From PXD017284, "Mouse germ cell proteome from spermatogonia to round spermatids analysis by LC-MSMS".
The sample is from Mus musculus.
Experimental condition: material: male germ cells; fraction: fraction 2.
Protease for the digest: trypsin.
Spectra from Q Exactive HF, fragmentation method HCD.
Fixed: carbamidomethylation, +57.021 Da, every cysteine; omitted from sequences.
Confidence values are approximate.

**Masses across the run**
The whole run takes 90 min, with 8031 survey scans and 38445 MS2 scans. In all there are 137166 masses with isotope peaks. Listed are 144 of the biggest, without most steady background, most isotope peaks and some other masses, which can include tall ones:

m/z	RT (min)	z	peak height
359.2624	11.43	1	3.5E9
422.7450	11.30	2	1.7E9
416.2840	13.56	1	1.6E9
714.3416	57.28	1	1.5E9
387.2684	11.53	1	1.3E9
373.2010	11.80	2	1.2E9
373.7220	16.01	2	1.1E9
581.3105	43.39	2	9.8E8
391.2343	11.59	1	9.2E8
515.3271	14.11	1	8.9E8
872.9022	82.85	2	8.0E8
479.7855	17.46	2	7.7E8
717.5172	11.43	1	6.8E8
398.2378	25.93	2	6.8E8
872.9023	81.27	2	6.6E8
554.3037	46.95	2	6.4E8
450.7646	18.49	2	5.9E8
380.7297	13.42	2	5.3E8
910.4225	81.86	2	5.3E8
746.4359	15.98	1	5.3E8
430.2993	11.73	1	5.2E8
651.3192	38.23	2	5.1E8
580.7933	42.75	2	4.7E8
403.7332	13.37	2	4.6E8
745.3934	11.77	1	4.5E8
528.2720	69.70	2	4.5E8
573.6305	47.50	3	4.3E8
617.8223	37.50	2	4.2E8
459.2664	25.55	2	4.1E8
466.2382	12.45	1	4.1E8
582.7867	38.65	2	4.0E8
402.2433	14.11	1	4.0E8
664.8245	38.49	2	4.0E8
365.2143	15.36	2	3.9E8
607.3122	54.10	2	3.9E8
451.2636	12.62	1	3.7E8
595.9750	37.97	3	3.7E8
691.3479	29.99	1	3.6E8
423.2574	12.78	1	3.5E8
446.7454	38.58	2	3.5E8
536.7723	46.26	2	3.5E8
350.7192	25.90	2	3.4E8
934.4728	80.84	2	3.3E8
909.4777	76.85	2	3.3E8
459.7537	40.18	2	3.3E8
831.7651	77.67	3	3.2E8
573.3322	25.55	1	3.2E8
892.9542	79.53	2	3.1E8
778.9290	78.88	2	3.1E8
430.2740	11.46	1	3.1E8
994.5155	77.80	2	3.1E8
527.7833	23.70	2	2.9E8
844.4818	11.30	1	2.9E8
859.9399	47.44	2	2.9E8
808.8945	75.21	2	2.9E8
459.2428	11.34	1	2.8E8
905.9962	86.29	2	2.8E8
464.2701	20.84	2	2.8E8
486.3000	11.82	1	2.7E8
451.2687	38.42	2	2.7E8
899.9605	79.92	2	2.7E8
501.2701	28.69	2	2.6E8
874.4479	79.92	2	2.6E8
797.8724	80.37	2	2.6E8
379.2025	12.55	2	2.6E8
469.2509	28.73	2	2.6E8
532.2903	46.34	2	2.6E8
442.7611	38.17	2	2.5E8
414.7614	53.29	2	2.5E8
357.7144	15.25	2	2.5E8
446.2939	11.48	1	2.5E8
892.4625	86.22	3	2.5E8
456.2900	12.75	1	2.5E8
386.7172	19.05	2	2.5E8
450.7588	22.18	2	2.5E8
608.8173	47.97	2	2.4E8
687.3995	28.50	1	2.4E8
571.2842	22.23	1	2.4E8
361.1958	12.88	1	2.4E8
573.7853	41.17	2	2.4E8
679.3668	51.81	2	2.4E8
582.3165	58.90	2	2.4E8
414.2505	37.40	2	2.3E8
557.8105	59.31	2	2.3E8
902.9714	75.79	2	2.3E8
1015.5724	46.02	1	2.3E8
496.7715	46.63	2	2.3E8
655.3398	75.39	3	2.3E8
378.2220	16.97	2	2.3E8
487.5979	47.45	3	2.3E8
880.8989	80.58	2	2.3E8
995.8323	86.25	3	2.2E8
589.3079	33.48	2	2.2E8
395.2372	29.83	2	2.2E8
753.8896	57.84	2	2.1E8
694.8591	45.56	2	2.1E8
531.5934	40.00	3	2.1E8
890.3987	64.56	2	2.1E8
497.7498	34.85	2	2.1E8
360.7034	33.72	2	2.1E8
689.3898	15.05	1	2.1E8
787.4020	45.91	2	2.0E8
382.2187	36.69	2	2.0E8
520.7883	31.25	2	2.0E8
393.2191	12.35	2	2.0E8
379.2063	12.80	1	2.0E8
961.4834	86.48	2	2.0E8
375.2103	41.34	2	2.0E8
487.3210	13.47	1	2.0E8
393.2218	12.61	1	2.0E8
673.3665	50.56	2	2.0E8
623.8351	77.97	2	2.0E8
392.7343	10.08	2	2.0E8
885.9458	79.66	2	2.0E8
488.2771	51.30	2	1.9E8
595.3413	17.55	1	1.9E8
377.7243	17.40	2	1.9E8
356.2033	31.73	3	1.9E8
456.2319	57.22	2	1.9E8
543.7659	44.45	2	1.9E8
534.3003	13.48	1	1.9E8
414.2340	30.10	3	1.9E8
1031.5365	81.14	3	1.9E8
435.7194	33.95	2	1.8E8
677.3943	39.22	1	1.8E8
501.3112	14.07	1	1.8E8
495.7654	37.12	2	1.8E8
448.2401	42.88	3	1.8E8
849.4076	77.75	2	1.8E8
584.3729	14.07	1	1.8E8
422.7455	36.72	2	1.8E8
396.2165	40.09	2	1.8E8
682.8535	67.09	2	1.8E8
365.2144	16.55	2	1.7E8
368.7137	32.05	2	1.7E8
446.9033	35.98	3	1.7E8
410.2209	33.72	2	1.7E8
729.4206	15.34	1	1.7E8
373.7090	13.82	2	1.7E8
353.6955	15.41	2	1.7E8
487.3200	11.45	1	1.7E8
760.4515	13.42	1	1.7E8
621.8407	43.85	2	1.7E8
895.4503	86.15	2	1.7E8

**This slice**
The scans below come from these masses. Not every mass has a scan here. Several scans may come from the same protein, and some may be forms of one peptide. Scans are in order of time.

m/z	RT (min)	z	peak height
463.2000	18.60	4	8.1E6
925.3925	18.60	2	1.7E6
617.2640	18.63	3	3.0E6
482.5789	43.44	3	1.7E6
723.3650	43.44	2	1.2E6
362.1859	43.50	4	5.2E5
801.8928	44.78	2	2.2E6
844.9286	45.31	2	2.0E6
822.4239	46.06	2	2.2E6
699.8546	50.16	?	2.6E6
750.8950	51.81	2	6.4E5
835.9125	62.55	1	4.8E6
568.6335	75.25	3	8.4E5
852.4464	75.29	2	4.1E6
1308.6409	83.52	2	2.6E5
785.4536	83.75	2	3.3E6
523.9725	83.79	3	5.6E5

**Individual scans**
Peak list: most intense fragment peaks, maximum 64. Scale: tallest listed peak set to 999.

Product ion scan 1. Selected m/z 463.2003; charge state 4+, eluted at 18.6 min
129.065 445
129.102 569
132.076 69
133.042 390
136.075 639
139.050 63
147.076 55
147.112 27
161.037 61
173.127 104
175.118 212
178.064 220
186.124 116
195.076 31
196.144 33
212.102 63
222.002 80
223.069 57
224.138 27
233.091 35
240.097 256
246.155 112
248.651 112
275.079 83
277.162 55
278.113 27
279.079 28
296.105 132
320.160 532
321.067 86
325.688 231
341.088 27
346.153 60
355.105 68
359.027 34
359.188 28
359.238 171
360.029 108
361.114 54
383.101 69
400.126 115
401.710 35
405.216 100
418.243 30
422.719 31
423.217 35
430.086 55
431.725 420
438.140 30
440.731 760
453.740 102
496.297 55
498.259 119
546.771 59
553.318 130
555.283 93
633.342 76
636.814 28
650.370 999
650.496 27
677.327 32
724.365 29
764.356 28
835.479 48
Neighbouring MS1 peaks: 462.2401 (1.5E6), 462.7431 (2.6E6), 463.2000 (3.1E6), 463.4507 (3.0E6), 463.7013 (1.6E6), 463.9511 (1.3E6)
Top candidate: EQCCYNCGKPGHLAR
Confidence in the match: high, 99%
Protein: CCHC-type zinc finger nucleic acid binding protein (Cnbp, P53996)
Identified fragments: y1 = 175.118 | y2 = 246.155 | y3 = 359.238 | y4 = 496.297 | y4++ = 248.651 | y5 = 553.318 | y5++ = 277.162 | y6 = 650.370 | y6++ = 325.688 | y8 = 835.479 | y8++ = 418.243 | y9++ = 498.259 | y10++ = 555.283 | y11++ = 636.814 | y6-NH3 = 633.342 | y10-NH3++ = 546.771 | b2-H2O = 240.097 | b3-H2O = 400.126 | int(CGK) = 346.153 | int(CYN) = 438.140 | immonium C(cam) = 133.042 | immonium Y = 136.075

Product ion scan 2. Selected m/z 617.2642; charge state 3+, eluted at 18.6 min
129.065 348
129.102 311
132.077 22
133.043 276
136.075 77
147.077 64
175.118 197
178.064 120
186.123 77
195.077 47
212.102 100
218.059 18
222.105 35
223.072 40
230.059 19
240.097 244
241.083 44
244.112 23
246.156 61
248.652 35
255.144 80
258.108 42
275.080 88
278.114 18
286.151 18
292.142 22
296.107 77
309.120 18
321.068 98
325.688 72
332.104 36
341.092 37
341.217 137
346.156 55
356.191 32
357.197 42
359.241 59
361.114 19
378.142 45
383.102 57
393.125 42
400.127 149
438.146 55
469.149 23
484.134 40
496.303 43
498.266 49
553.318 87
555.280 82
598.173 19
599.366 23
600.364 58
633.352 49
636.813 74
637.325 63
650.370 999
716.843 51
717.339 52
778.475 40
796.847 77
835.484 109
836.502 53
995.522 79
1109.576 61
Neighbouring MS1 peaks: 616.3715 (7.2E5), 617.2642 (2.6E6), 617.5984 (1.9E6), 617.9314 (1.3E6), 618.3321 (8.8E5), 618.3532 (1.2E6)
The same neutral mass as scan 1, in a different charge state and at about the same time. Shared peaks include that scan's y4++, y5, y6, y6++, y8, y9++, y10++ and y11++.
Top candidate: EQCCYNCGKPGHLAR
Confidence in the match: high, 99%
Protein: CCHC-type zinc finger nucleic acid binding protein (Cnbp, P53996)
Identified fragments: y1 = 175.118 | y2 = 246.156 | y3 = 359.241 | y4 = 496.303 | y4++ = 248.652 | y5 = 553.318 | y6 = 650.370 | y6++ = 325.688 | y7 = 778.475 | y8 = 835.484 | y9 = 995.522 | y9++ = 498.266 | y10 = 1109.576 | y10++ = 555.280 | y11++ = 636.813 | y12++ = 716.843 | y13++ = 796.847 | b2 = 258.108 | y6-NH3 = 633.352 | b2-H2O = 240.097 | b2-NH3 = 241.083 | b3-H2O = 400.127 | int(GK) = 186.123 | int(CG) = 218.059 | int(NC) = 275.080 | int(YN) = 278.114 | int(PGH) = 292.142 | int(CC) = 321.068 | int(NCG) = 332.104 | int(CGK) = 346.156 | int(CYN) = 438.146 | int(CCY) = 484.134 | int(CCYN) = 598.173 | immonium C(cam) = 133.043 | immonium Y = 136.075 | y12++ isotope = 717.339

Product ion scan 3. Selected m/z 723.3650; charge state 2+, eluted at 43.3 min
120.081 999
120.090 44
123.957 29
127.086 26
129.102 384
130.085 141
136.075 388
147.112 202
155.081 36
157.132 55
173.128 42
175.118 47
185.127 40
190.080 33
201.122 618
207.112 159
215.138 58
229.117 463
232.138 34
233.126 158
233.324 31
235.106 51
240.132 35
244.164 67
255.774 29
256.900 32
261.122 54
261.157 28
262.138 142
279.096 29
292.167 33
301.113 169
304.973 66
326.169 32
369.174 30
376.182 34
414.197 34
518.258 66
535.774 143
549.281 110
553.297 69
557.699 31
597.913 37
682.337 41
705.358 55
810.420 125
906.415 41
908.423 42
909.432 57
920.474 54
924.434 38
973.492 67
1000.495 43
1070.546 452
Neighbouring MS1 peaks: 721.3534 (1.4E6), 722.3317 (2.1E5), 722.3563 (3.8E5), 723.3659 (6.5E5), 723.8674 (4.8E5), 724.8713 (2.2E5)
Top candidate: DLFPYKEYKDK
Confidence in the match: high, 99%
Protein: Hepatoma-derived growth factor-related protein 3 (Hdgfl3, Q9JMG7)
Identified fragments: y1 = 147.112 | y2 = 262.138 | y4 = 553.297 | y5 = 682.337 | y7 = 973.492 | y8 = 1070.546 | y8++ = 535.774 | b2 = 229.117 | b3 = 376.182 | y1-H2O = 129.102 | y1-NH3 = 130.085 | a2 = 201.122 | int(PY-CO) = 233.126 | int(PY) = 261.122 | int(LF) = 261.157 | int(PYKE) = 518.258 | immonium F = 120.081 | immonium Y = 136.075

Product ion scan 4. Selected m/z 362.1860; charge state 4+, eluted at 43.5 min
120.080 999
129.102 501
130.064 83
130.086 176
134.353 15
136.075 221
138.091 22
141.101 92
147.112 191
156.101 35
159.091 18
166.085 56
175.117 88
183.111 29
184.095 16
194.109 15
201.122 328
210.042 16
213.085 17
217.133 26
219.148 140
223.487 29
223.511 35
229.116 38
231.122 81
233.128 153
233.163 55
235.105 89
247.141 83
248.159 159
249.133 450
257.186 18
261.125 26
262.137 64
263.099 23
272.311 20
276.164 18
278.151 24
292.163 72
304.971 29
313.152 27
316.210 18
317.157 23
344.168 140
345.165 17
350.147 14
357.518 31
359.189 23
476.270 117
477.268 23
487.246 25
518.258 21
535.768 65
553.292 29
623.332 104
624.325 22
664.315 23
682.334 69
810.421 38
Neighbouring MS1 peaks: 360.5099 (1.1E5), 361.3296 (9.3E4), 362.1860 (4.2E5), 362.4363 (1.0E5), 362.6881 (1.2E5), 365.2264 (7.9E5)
Same neutral mass as scan 3, at another charge and at about the same time. Recurring here: that scan's b2, y1, y2, y4, y5 and y8++.
Top candidate: DLFPYKEYKDK
Confidence in the match: high, 99%
Protein: Hepatoma-derived growth factor-related protein 3 (Hdgfl3, Q9JMG7)
Identified fragments: y1 = 147.112 | y2 = 262.137 | y4 = 553.292 | y5 = 682.334 | y6 = 810.421 | y7++ = 487.246 | y8++ = 535.768 | y8+++ = 357.518 | b2 = 229.116 | y1-H2O = 129.102 | y1-NH3 = 130.086 | a2 = 201.122 | int(YK) = 292.163 | int(PYKE) = 518.258 | immonium F = 120.080 | immonium Y = 136.075

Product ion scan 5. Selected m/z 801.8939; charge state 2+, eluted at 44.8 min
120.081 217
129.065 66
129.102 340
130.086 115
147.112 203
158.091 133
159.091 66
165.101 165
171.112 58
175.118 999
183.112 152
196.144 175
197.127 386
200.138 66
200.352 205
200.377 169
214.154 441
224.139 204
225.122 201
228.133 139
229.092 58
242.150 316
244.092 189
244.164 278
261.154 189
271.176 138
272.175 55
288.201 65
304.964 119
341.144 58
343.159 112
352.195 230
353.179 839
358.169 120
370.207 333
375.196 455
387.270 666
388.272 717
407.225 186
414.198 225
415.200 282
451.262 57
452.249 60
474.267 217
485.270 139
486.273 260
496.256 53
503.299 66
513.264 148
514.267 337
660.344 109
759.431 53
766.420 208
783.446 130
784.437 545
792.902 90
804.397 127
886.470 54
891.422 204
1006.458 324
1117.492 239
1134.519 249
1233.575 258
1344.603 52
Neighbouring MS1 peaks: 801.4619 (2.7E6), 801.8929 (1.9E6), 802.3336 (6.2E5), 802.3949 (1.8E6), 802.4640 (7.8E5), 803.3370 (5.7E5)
Top candidate: QLQVQDSGSWVNNK
Confidence in the match: high, 99%
Protein: S phase cyclin A-associated protein in the ER (Scaper, F8VQ70)
Identified fragments: y1 = 147.112 | y2 = 261.154 | y3 = 375.196 | y4 = 474.267 | y5 = 660.344 | y7 = 804.397 | y8 = 891.422 | y9 = 1006.458 | y10 = 1134.519 | y11 = 1233.575 | b2 = 242.150 | b3 = 370.207 | y1-H2O = 129.102 | y1-NH3 = 130.086 | y3-NH3 = 358.169 | y10-NH3 = 1117.492 | y12-NH3 = 1344.603 | b2-H2O = 224.139 | b2-NH3 = 225.122 | b3-H2O = 352.195 | b3-NH3 = 353.179 | b4-H2O = 451.262 | b4-NH3 = 452.249 | a2 = 214.154 | precursor-H2O++ = 792.902 | int(QV-CO) = 200.138 | int(QV) = 228.133 | int(NN) = 229.092 | int(QD) = 244.092 | int(VQD) = 343.159 | immonium W = 159.091

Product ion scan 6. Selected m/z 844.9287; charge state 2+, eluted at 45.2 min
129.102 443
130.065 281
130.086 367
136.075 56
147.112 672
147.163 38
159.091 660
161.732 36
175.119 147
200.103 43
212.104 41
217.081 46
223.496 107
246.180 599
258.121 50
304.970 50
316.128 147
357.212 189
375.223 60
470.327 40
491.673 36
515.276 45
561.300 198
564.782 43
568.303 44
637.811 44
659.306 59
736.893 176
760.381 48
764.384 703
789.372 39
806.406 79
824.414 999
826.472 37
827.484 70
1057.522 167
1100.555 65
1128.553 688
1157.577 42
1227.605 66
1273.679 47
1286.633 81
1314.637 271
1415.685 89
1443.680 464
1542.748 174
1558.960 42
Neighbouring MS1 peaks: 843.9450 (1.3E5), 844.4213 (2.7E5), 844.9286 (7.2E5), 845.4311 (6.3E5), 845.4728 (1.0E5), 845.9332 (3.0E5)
Top candidate: TDAQSRPTSLAWEVK
Confidence in the match: high, 99%
Protein: S phase cyclin A-associated protein in the ER (Scaper, F8VQ70)
Identified fragments: y1 = 147.112 | y2 = 246.180 | y3 = 375.223 | y4 = 561.300 | y11 = 1273.679 | y13++ = 736.893 | b2 = 217.081 | b6 = 659.306 | b10 = 1057.522 | b11 = 1128.553 | b11++ = 564.782 | b12 = 1314.637 | b13 = 1443.680 | b14 = 1542.748 | y1-H2O = 129.102 | y1-NH3 = 130.086 | y3-H2O = 357.212 | a13 = 1415.685 | int(AQ) = 200.103 | int(AW) = 258.121 | int(WE) = 316.128 | immonium W = 159.091

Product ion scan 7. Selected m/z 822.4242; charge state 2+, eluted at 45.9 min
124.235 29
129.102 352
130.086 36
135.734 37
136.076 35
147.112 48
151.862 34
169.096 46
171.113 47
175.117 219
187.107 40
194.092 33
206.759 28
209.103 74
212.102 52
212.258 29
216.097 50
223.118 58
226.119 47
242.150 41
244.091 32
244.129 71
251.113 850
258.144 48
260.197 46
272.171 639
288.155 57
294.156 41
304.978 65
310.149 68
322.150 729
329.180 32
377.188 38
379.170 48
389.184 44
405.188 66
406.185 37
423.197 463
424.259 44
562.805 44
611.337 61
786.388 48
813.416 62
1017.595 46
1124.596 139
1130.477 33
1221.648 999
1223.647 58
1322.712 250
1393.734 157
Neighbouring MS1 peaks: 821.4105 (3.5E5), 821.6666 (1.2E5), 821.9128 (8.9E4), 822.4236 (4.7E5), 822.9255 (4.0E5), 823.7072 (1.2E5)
Top candidate: [Acetyl]-AHATPPSALEQGGPIR
Confidence in the match: fairly high, 90%
Protein: Protein NATD1 (Natd1, Q9DBW3)
Identified fragments: y1 = 175.117 | y11 = 1124.596 | y11++ = 562.805 | y12 = 1221.648 | y12++ = 611.337 | y13 = 1322.712 | y14 = 1393.734 | b2 = 251.113 | b3 = 322.150 | b4 = 423.197 | b4-H2O = 405.188 | a2 = 223.118 | a3 = 294.156 | precursor-H2O++ = 813.416 | int(HA) = 209.103 | int(GGP) = 212.102 | int(HAT) = 310.149

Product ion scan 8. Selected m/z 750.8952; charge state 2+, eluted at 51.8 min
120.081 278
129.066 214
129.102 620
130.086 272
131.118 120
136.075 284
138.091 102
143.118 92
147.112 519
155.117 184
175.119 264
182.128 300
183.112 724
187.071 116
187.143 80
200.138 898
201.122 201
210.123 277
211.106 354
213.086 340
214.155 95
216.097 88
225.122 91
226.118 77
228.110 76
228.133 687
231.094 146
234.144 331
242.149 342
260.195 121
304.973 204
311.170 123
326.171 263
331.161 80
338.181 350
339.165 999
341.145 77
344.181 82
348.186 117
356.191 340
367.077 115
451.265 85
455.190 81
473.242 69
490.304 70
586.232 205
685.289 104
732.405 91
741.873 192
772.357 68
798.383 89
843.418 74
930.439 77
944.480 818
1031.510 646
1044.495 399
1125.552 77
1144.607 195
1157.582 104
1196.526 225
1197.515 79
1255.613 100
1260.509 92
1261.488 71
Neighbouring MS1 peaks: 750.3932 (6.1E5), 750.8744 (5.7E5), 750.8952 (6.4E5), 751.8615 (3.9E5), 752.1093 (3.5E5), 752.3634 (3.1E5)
Top candidate: QVQLSPDQNMVIK selected as M+1
Confidence in the match: high, 99%
Protein: Zinc finger CCCH domain-containing protein 3 (Zc3h3, Q8CHP0)
Identified fragments: y1 = 147.112 | y2 = 260.195 | y4 = 490.304 | y6 = 732.405 | y8 = 944.480 | y9 = 1031.510 | y10 = 1144.607 | b2 = 228.133 | b3 = 356.191 | y1-H2O = 129.102 | y1-NH3 = 130.086 | y11-NH3 = 1255.613 | b2-H2O = 210.123 | b2-NH3 = 211.106 | b3-H2O = 338.181 | b3-NH3 = 339.165 | b4-H2O = 451.265 | a2 = 200.138 | precursor-NH3++ = 741.873 | int(LS-H2O) = 183.112 | int(LS) = 201.122 | int(PD) = 213.086 | int(QL-CO) = 214.155 | int(QL) = 242.149 | int(PDQ) = 341.145 | int(PDQNMV) = 685.289

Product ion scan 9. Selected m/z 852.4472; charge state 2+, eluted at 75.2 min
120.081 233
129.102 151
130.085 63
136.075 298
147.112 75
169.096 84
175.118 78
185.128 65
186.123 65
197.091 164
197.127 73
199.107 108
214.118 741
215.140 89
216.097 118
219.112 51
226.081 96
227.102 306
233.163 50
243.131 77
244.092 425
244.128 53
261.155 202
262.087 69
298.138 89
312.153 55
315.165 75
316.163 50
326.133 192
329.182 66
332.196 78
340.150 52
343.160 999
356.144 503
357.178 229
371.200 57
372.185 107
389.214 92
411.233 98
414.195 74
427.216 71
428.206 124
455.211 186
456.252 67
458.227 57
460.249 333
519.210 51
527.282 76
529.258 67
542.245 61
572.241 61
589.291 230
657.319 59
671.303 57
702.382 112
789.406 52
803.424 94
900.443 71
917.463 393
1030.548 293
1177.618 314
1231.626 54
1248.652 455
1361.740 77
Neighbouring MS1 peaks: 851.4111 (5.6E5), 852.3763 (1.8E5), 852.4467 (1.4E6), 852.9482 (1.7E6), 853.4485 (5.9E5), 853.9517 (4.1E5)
Top candidate: VNEIAFINTLEAQNK
Confidence in the match: high, 99%
Protein: S phase cyclin A-associated protein in the ER (Scaper, F8VQ70)
Identified fragments: y1 = 147.112 | y2 = 261.155 | y3 = 389.214 | y4 = 460.249 | y5 = 589.291 | y6 = 702.382 | y7 = 803.424 | y8 = 917.463 | y9 = 1030.548 | y10 = 1177.618 | y11 = 1248.652 | y12 = 1361.740 | b2 = 214.118 | b3 = 343.160 | b5 = 527.282 | y1-H2O = 129.102 | y1-NH3 = 130.085 | y2-NH3 = 244.128 | y3-H2O = 371.200 | y3-NH3 = 372.185 | y8-NH3 = 900.443 | y11-NH3 = 1231.626 | b2-NH3 = 197.091 | b3-NH3 = 326.133 | b6-NH3 = 657.319 | a2 = 186.123 | a3 = 315.165 | int(IA) = 185.128 | int(TL-H2O) = 197.127 | int(TL) = 215.140 | int(NT) = 216.097 | int(AF) = 219.112 | int(NE-H2O) = 226.081 | int(EI) = 243.131 | int(NE) = 244.092 | int(INT) = 329.182 | int(IAF) = 332.196 | int(NEI) = 357.178 | immonium F = 120.081

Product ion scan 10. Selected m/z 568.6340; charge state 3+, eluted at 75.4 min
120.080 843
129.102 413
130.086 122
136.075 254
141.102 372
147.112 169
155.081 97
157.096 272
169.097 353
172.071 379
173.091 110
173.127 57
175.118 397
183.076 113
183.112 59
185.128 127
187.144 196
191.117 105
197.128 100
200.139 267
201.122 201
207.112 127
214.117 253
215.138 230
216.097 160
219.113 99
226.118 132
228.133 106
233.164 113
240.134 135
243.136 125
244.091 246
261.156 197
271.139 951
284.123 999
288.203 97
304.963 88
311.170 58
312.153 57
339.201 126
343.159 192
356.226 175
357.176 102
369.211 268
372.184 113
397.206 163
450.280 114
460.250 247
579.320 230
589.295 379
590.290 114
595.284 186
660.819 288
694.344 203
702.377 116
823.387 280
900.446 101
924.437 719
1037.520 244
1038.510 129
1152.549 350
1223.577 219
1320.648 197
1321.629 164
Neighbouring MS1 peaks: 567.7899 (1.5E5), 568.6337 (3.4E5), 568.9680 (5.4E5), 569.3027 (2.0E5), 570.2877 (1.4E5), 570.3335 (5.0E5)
Same neutral mass as scan 9, at another charge and at about the same time. The peaks in common include scan 9's b2, b3, y1, y2, y4, y5 and y6.
Top candidate: VNEIAFINTLEAQNK
Confidence in the match: high, 99%
Protein: S phase cyclin A-associated protein in the ER (Scaper, F8VQ70)
Identified fragments: y1 = 147.112 | y2 = 261.156 | y4 = 460.250 | y5 = 589.295 | y6 = 702.377 | b2 = 214.117 | b3 = 343.159 | y1-H2O = 129.102 | y1-NH3 = 130.086 | y3-NH3 = 372.184 | y8-NH3 = 900.446 | immonium F = 120.080

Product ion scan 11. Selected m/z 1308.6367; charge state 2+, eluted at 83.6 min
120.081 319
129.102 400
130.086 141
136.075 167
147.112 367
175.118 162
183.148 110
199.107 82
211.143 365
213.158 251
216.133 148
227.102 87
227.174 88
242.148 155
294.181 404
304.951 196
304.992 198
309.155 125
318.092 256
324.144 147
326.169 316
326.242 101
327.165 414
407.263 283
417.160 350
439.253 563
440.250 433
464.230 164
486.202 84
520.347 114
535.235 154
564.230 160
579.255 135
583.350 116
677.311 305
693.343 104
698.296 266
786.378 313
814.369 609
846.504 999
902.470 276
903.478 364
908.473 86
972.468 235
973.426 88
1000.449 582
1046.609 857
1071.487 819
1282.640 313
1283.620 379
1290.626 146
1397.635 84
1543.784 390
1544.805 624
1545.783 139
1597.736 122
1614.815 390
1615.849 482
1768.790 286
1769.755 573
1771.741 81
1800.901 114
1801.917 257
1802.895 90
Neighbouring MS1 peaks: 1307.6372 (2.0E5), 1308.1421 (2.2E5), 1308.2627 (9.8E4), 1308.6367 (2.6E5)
Top candidate: DSDVFLHWAPVEEAGDPTQILFK selected as M+2
Confidence in the match: high, 99%
Protein: TBC1 domain family member 17 (Tbc1d17, Q8BYH7)
Identified fragments: y1 = 147.112 | y2 = 294.181 | y3 = 407.263 | y4 = 520.347 | y7 = 846.504 | y14 = 1543.784 | y16 = 1800.901 | b3 = 318.092 | b4 = 417.160 | b5 = 564.230 | b6 = 677.311 | b7 = 814.369 | b8 = 1000.449 | b9 = 1071.487 | b16 = 1768.790 | y1-H2O = 129.102 | y1-NH3 = 130.086 | a7 = 786.378 | int(PTQ-H2O) = 309.155 | int(PVE) = 326.169 | int(PTQ) = 327.165 | int(PTQI) = 440.250 | immonium F = 120.081 | y16 isotope = 1801.917

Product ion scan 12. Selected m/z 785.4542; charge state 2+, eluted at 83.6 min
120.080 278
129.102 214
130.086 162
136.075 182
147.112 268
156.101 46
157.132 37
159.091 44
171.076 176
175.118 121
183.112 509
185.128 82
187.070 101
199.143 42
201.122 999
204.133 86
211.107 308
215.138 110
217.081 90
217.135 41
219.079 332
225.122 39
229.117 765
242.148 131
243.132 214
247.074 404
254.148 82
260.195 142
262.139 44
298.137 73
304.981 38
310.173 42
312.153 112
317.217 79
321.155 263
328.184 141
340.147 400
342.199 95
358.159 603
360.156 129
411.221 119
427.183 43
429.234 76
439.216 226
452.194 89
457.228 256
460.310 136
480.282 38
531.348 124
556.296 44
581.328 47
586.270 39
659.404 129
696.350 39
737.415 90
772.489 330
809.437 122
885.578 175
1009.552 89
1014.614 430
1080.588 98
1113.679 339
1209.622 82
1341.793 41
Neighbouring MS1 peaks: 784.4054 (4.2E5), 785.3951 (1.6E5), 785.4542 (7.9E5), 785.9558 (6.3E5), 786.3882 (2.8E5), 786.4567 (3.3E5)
Top candidate: EVEVVEIIQATVIK
Confidence in the match: high, 99%
Protein: Major vault protein (Mvp, Q9EQK5)
Identified fragments: y1 = 147.112 | y2 = 260.195 | y4 = 460.310 | y5 = 531.348 | y6 = 659.404 | y7 = 772.489 | y8 = 885.578 | y9 = 1014.614 | y10 = 1113.679 | y12 = 1341.793 | b2 = 229.117 | b3 = 358.159 | b4 = 457.228 | b5 = 556.296 | y1-H2O = 129.102 | y1-NH3 = 130.086 | b2-H2O = 211.107 | b3-H2O = 340.147 | b4-H2O = 439.216 | a2 = 201.122 | a4 = 429.234 | int(VV) = 199.143 | int(EI-CO) = 215.138 | int(EI-H2O) = 225.122 | int(IQ) = 242.148 | int(EI) = 243.132 | int(VEV-H2O) = 310.173 | int(VEV) = 328.184 | int(VEI) = 342.199

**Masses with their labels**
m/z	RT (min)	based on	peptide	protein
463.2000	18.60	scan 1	EQCCYNCGKPGHLAR	Cnbp
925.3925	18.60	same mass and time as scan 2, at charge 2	EQCCYNCGKPGHLAR	Cnbp
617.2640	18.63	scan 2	EQCCYNCGKPGHLAR	Cnbp
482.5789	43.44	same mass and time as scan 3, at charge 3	DLFPYKEYKDK	Hdgfl3
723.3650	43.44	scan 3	DLFPYKEYKDK	Hdgfl3
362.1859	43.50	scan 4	DLFPYKEYKDK	Hdgfl3
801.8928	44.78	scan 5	QLQVQDSGSWVNNK	Scaper
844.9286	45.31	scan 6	TDAQSRPTSLAWEVK	Scaper
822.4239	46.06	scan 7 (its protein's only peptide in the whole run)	[Acetyl]-AHATPPSALEQGGPIR	Natd1 (rests on one peptide)
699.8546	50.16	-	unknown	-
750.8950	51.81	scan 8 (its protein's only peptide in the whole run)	QVQLSPDQNMVIK selected as M+1	Zc3h3 (rests on one peptide)
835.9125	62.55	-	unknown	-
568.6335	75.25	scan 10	VNEIAFINTLEAQNK	Scaper
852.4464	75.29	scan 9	VNEIAFINTLEAQNK	Scaper
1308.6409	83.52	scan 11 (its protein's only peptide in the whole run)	DSDVFLHWAPVEEAGDPTQILFK selected as M+2	Tbc1d17 (rests on one peptide)
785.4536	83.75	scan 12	EVEVVEIIQATVIK	Mvp
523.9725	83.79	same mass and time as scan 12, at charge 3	EVEVVEIIQATVIK	Mvp

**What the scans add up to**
- Scans 5, 6, 9 and 10: 3 peptides of S phase cyclin A-associated protein in the ER (Scaper, F8VQ70). These scans cover residues 159-173, 622-636 and 914-927 of its 1398 residues.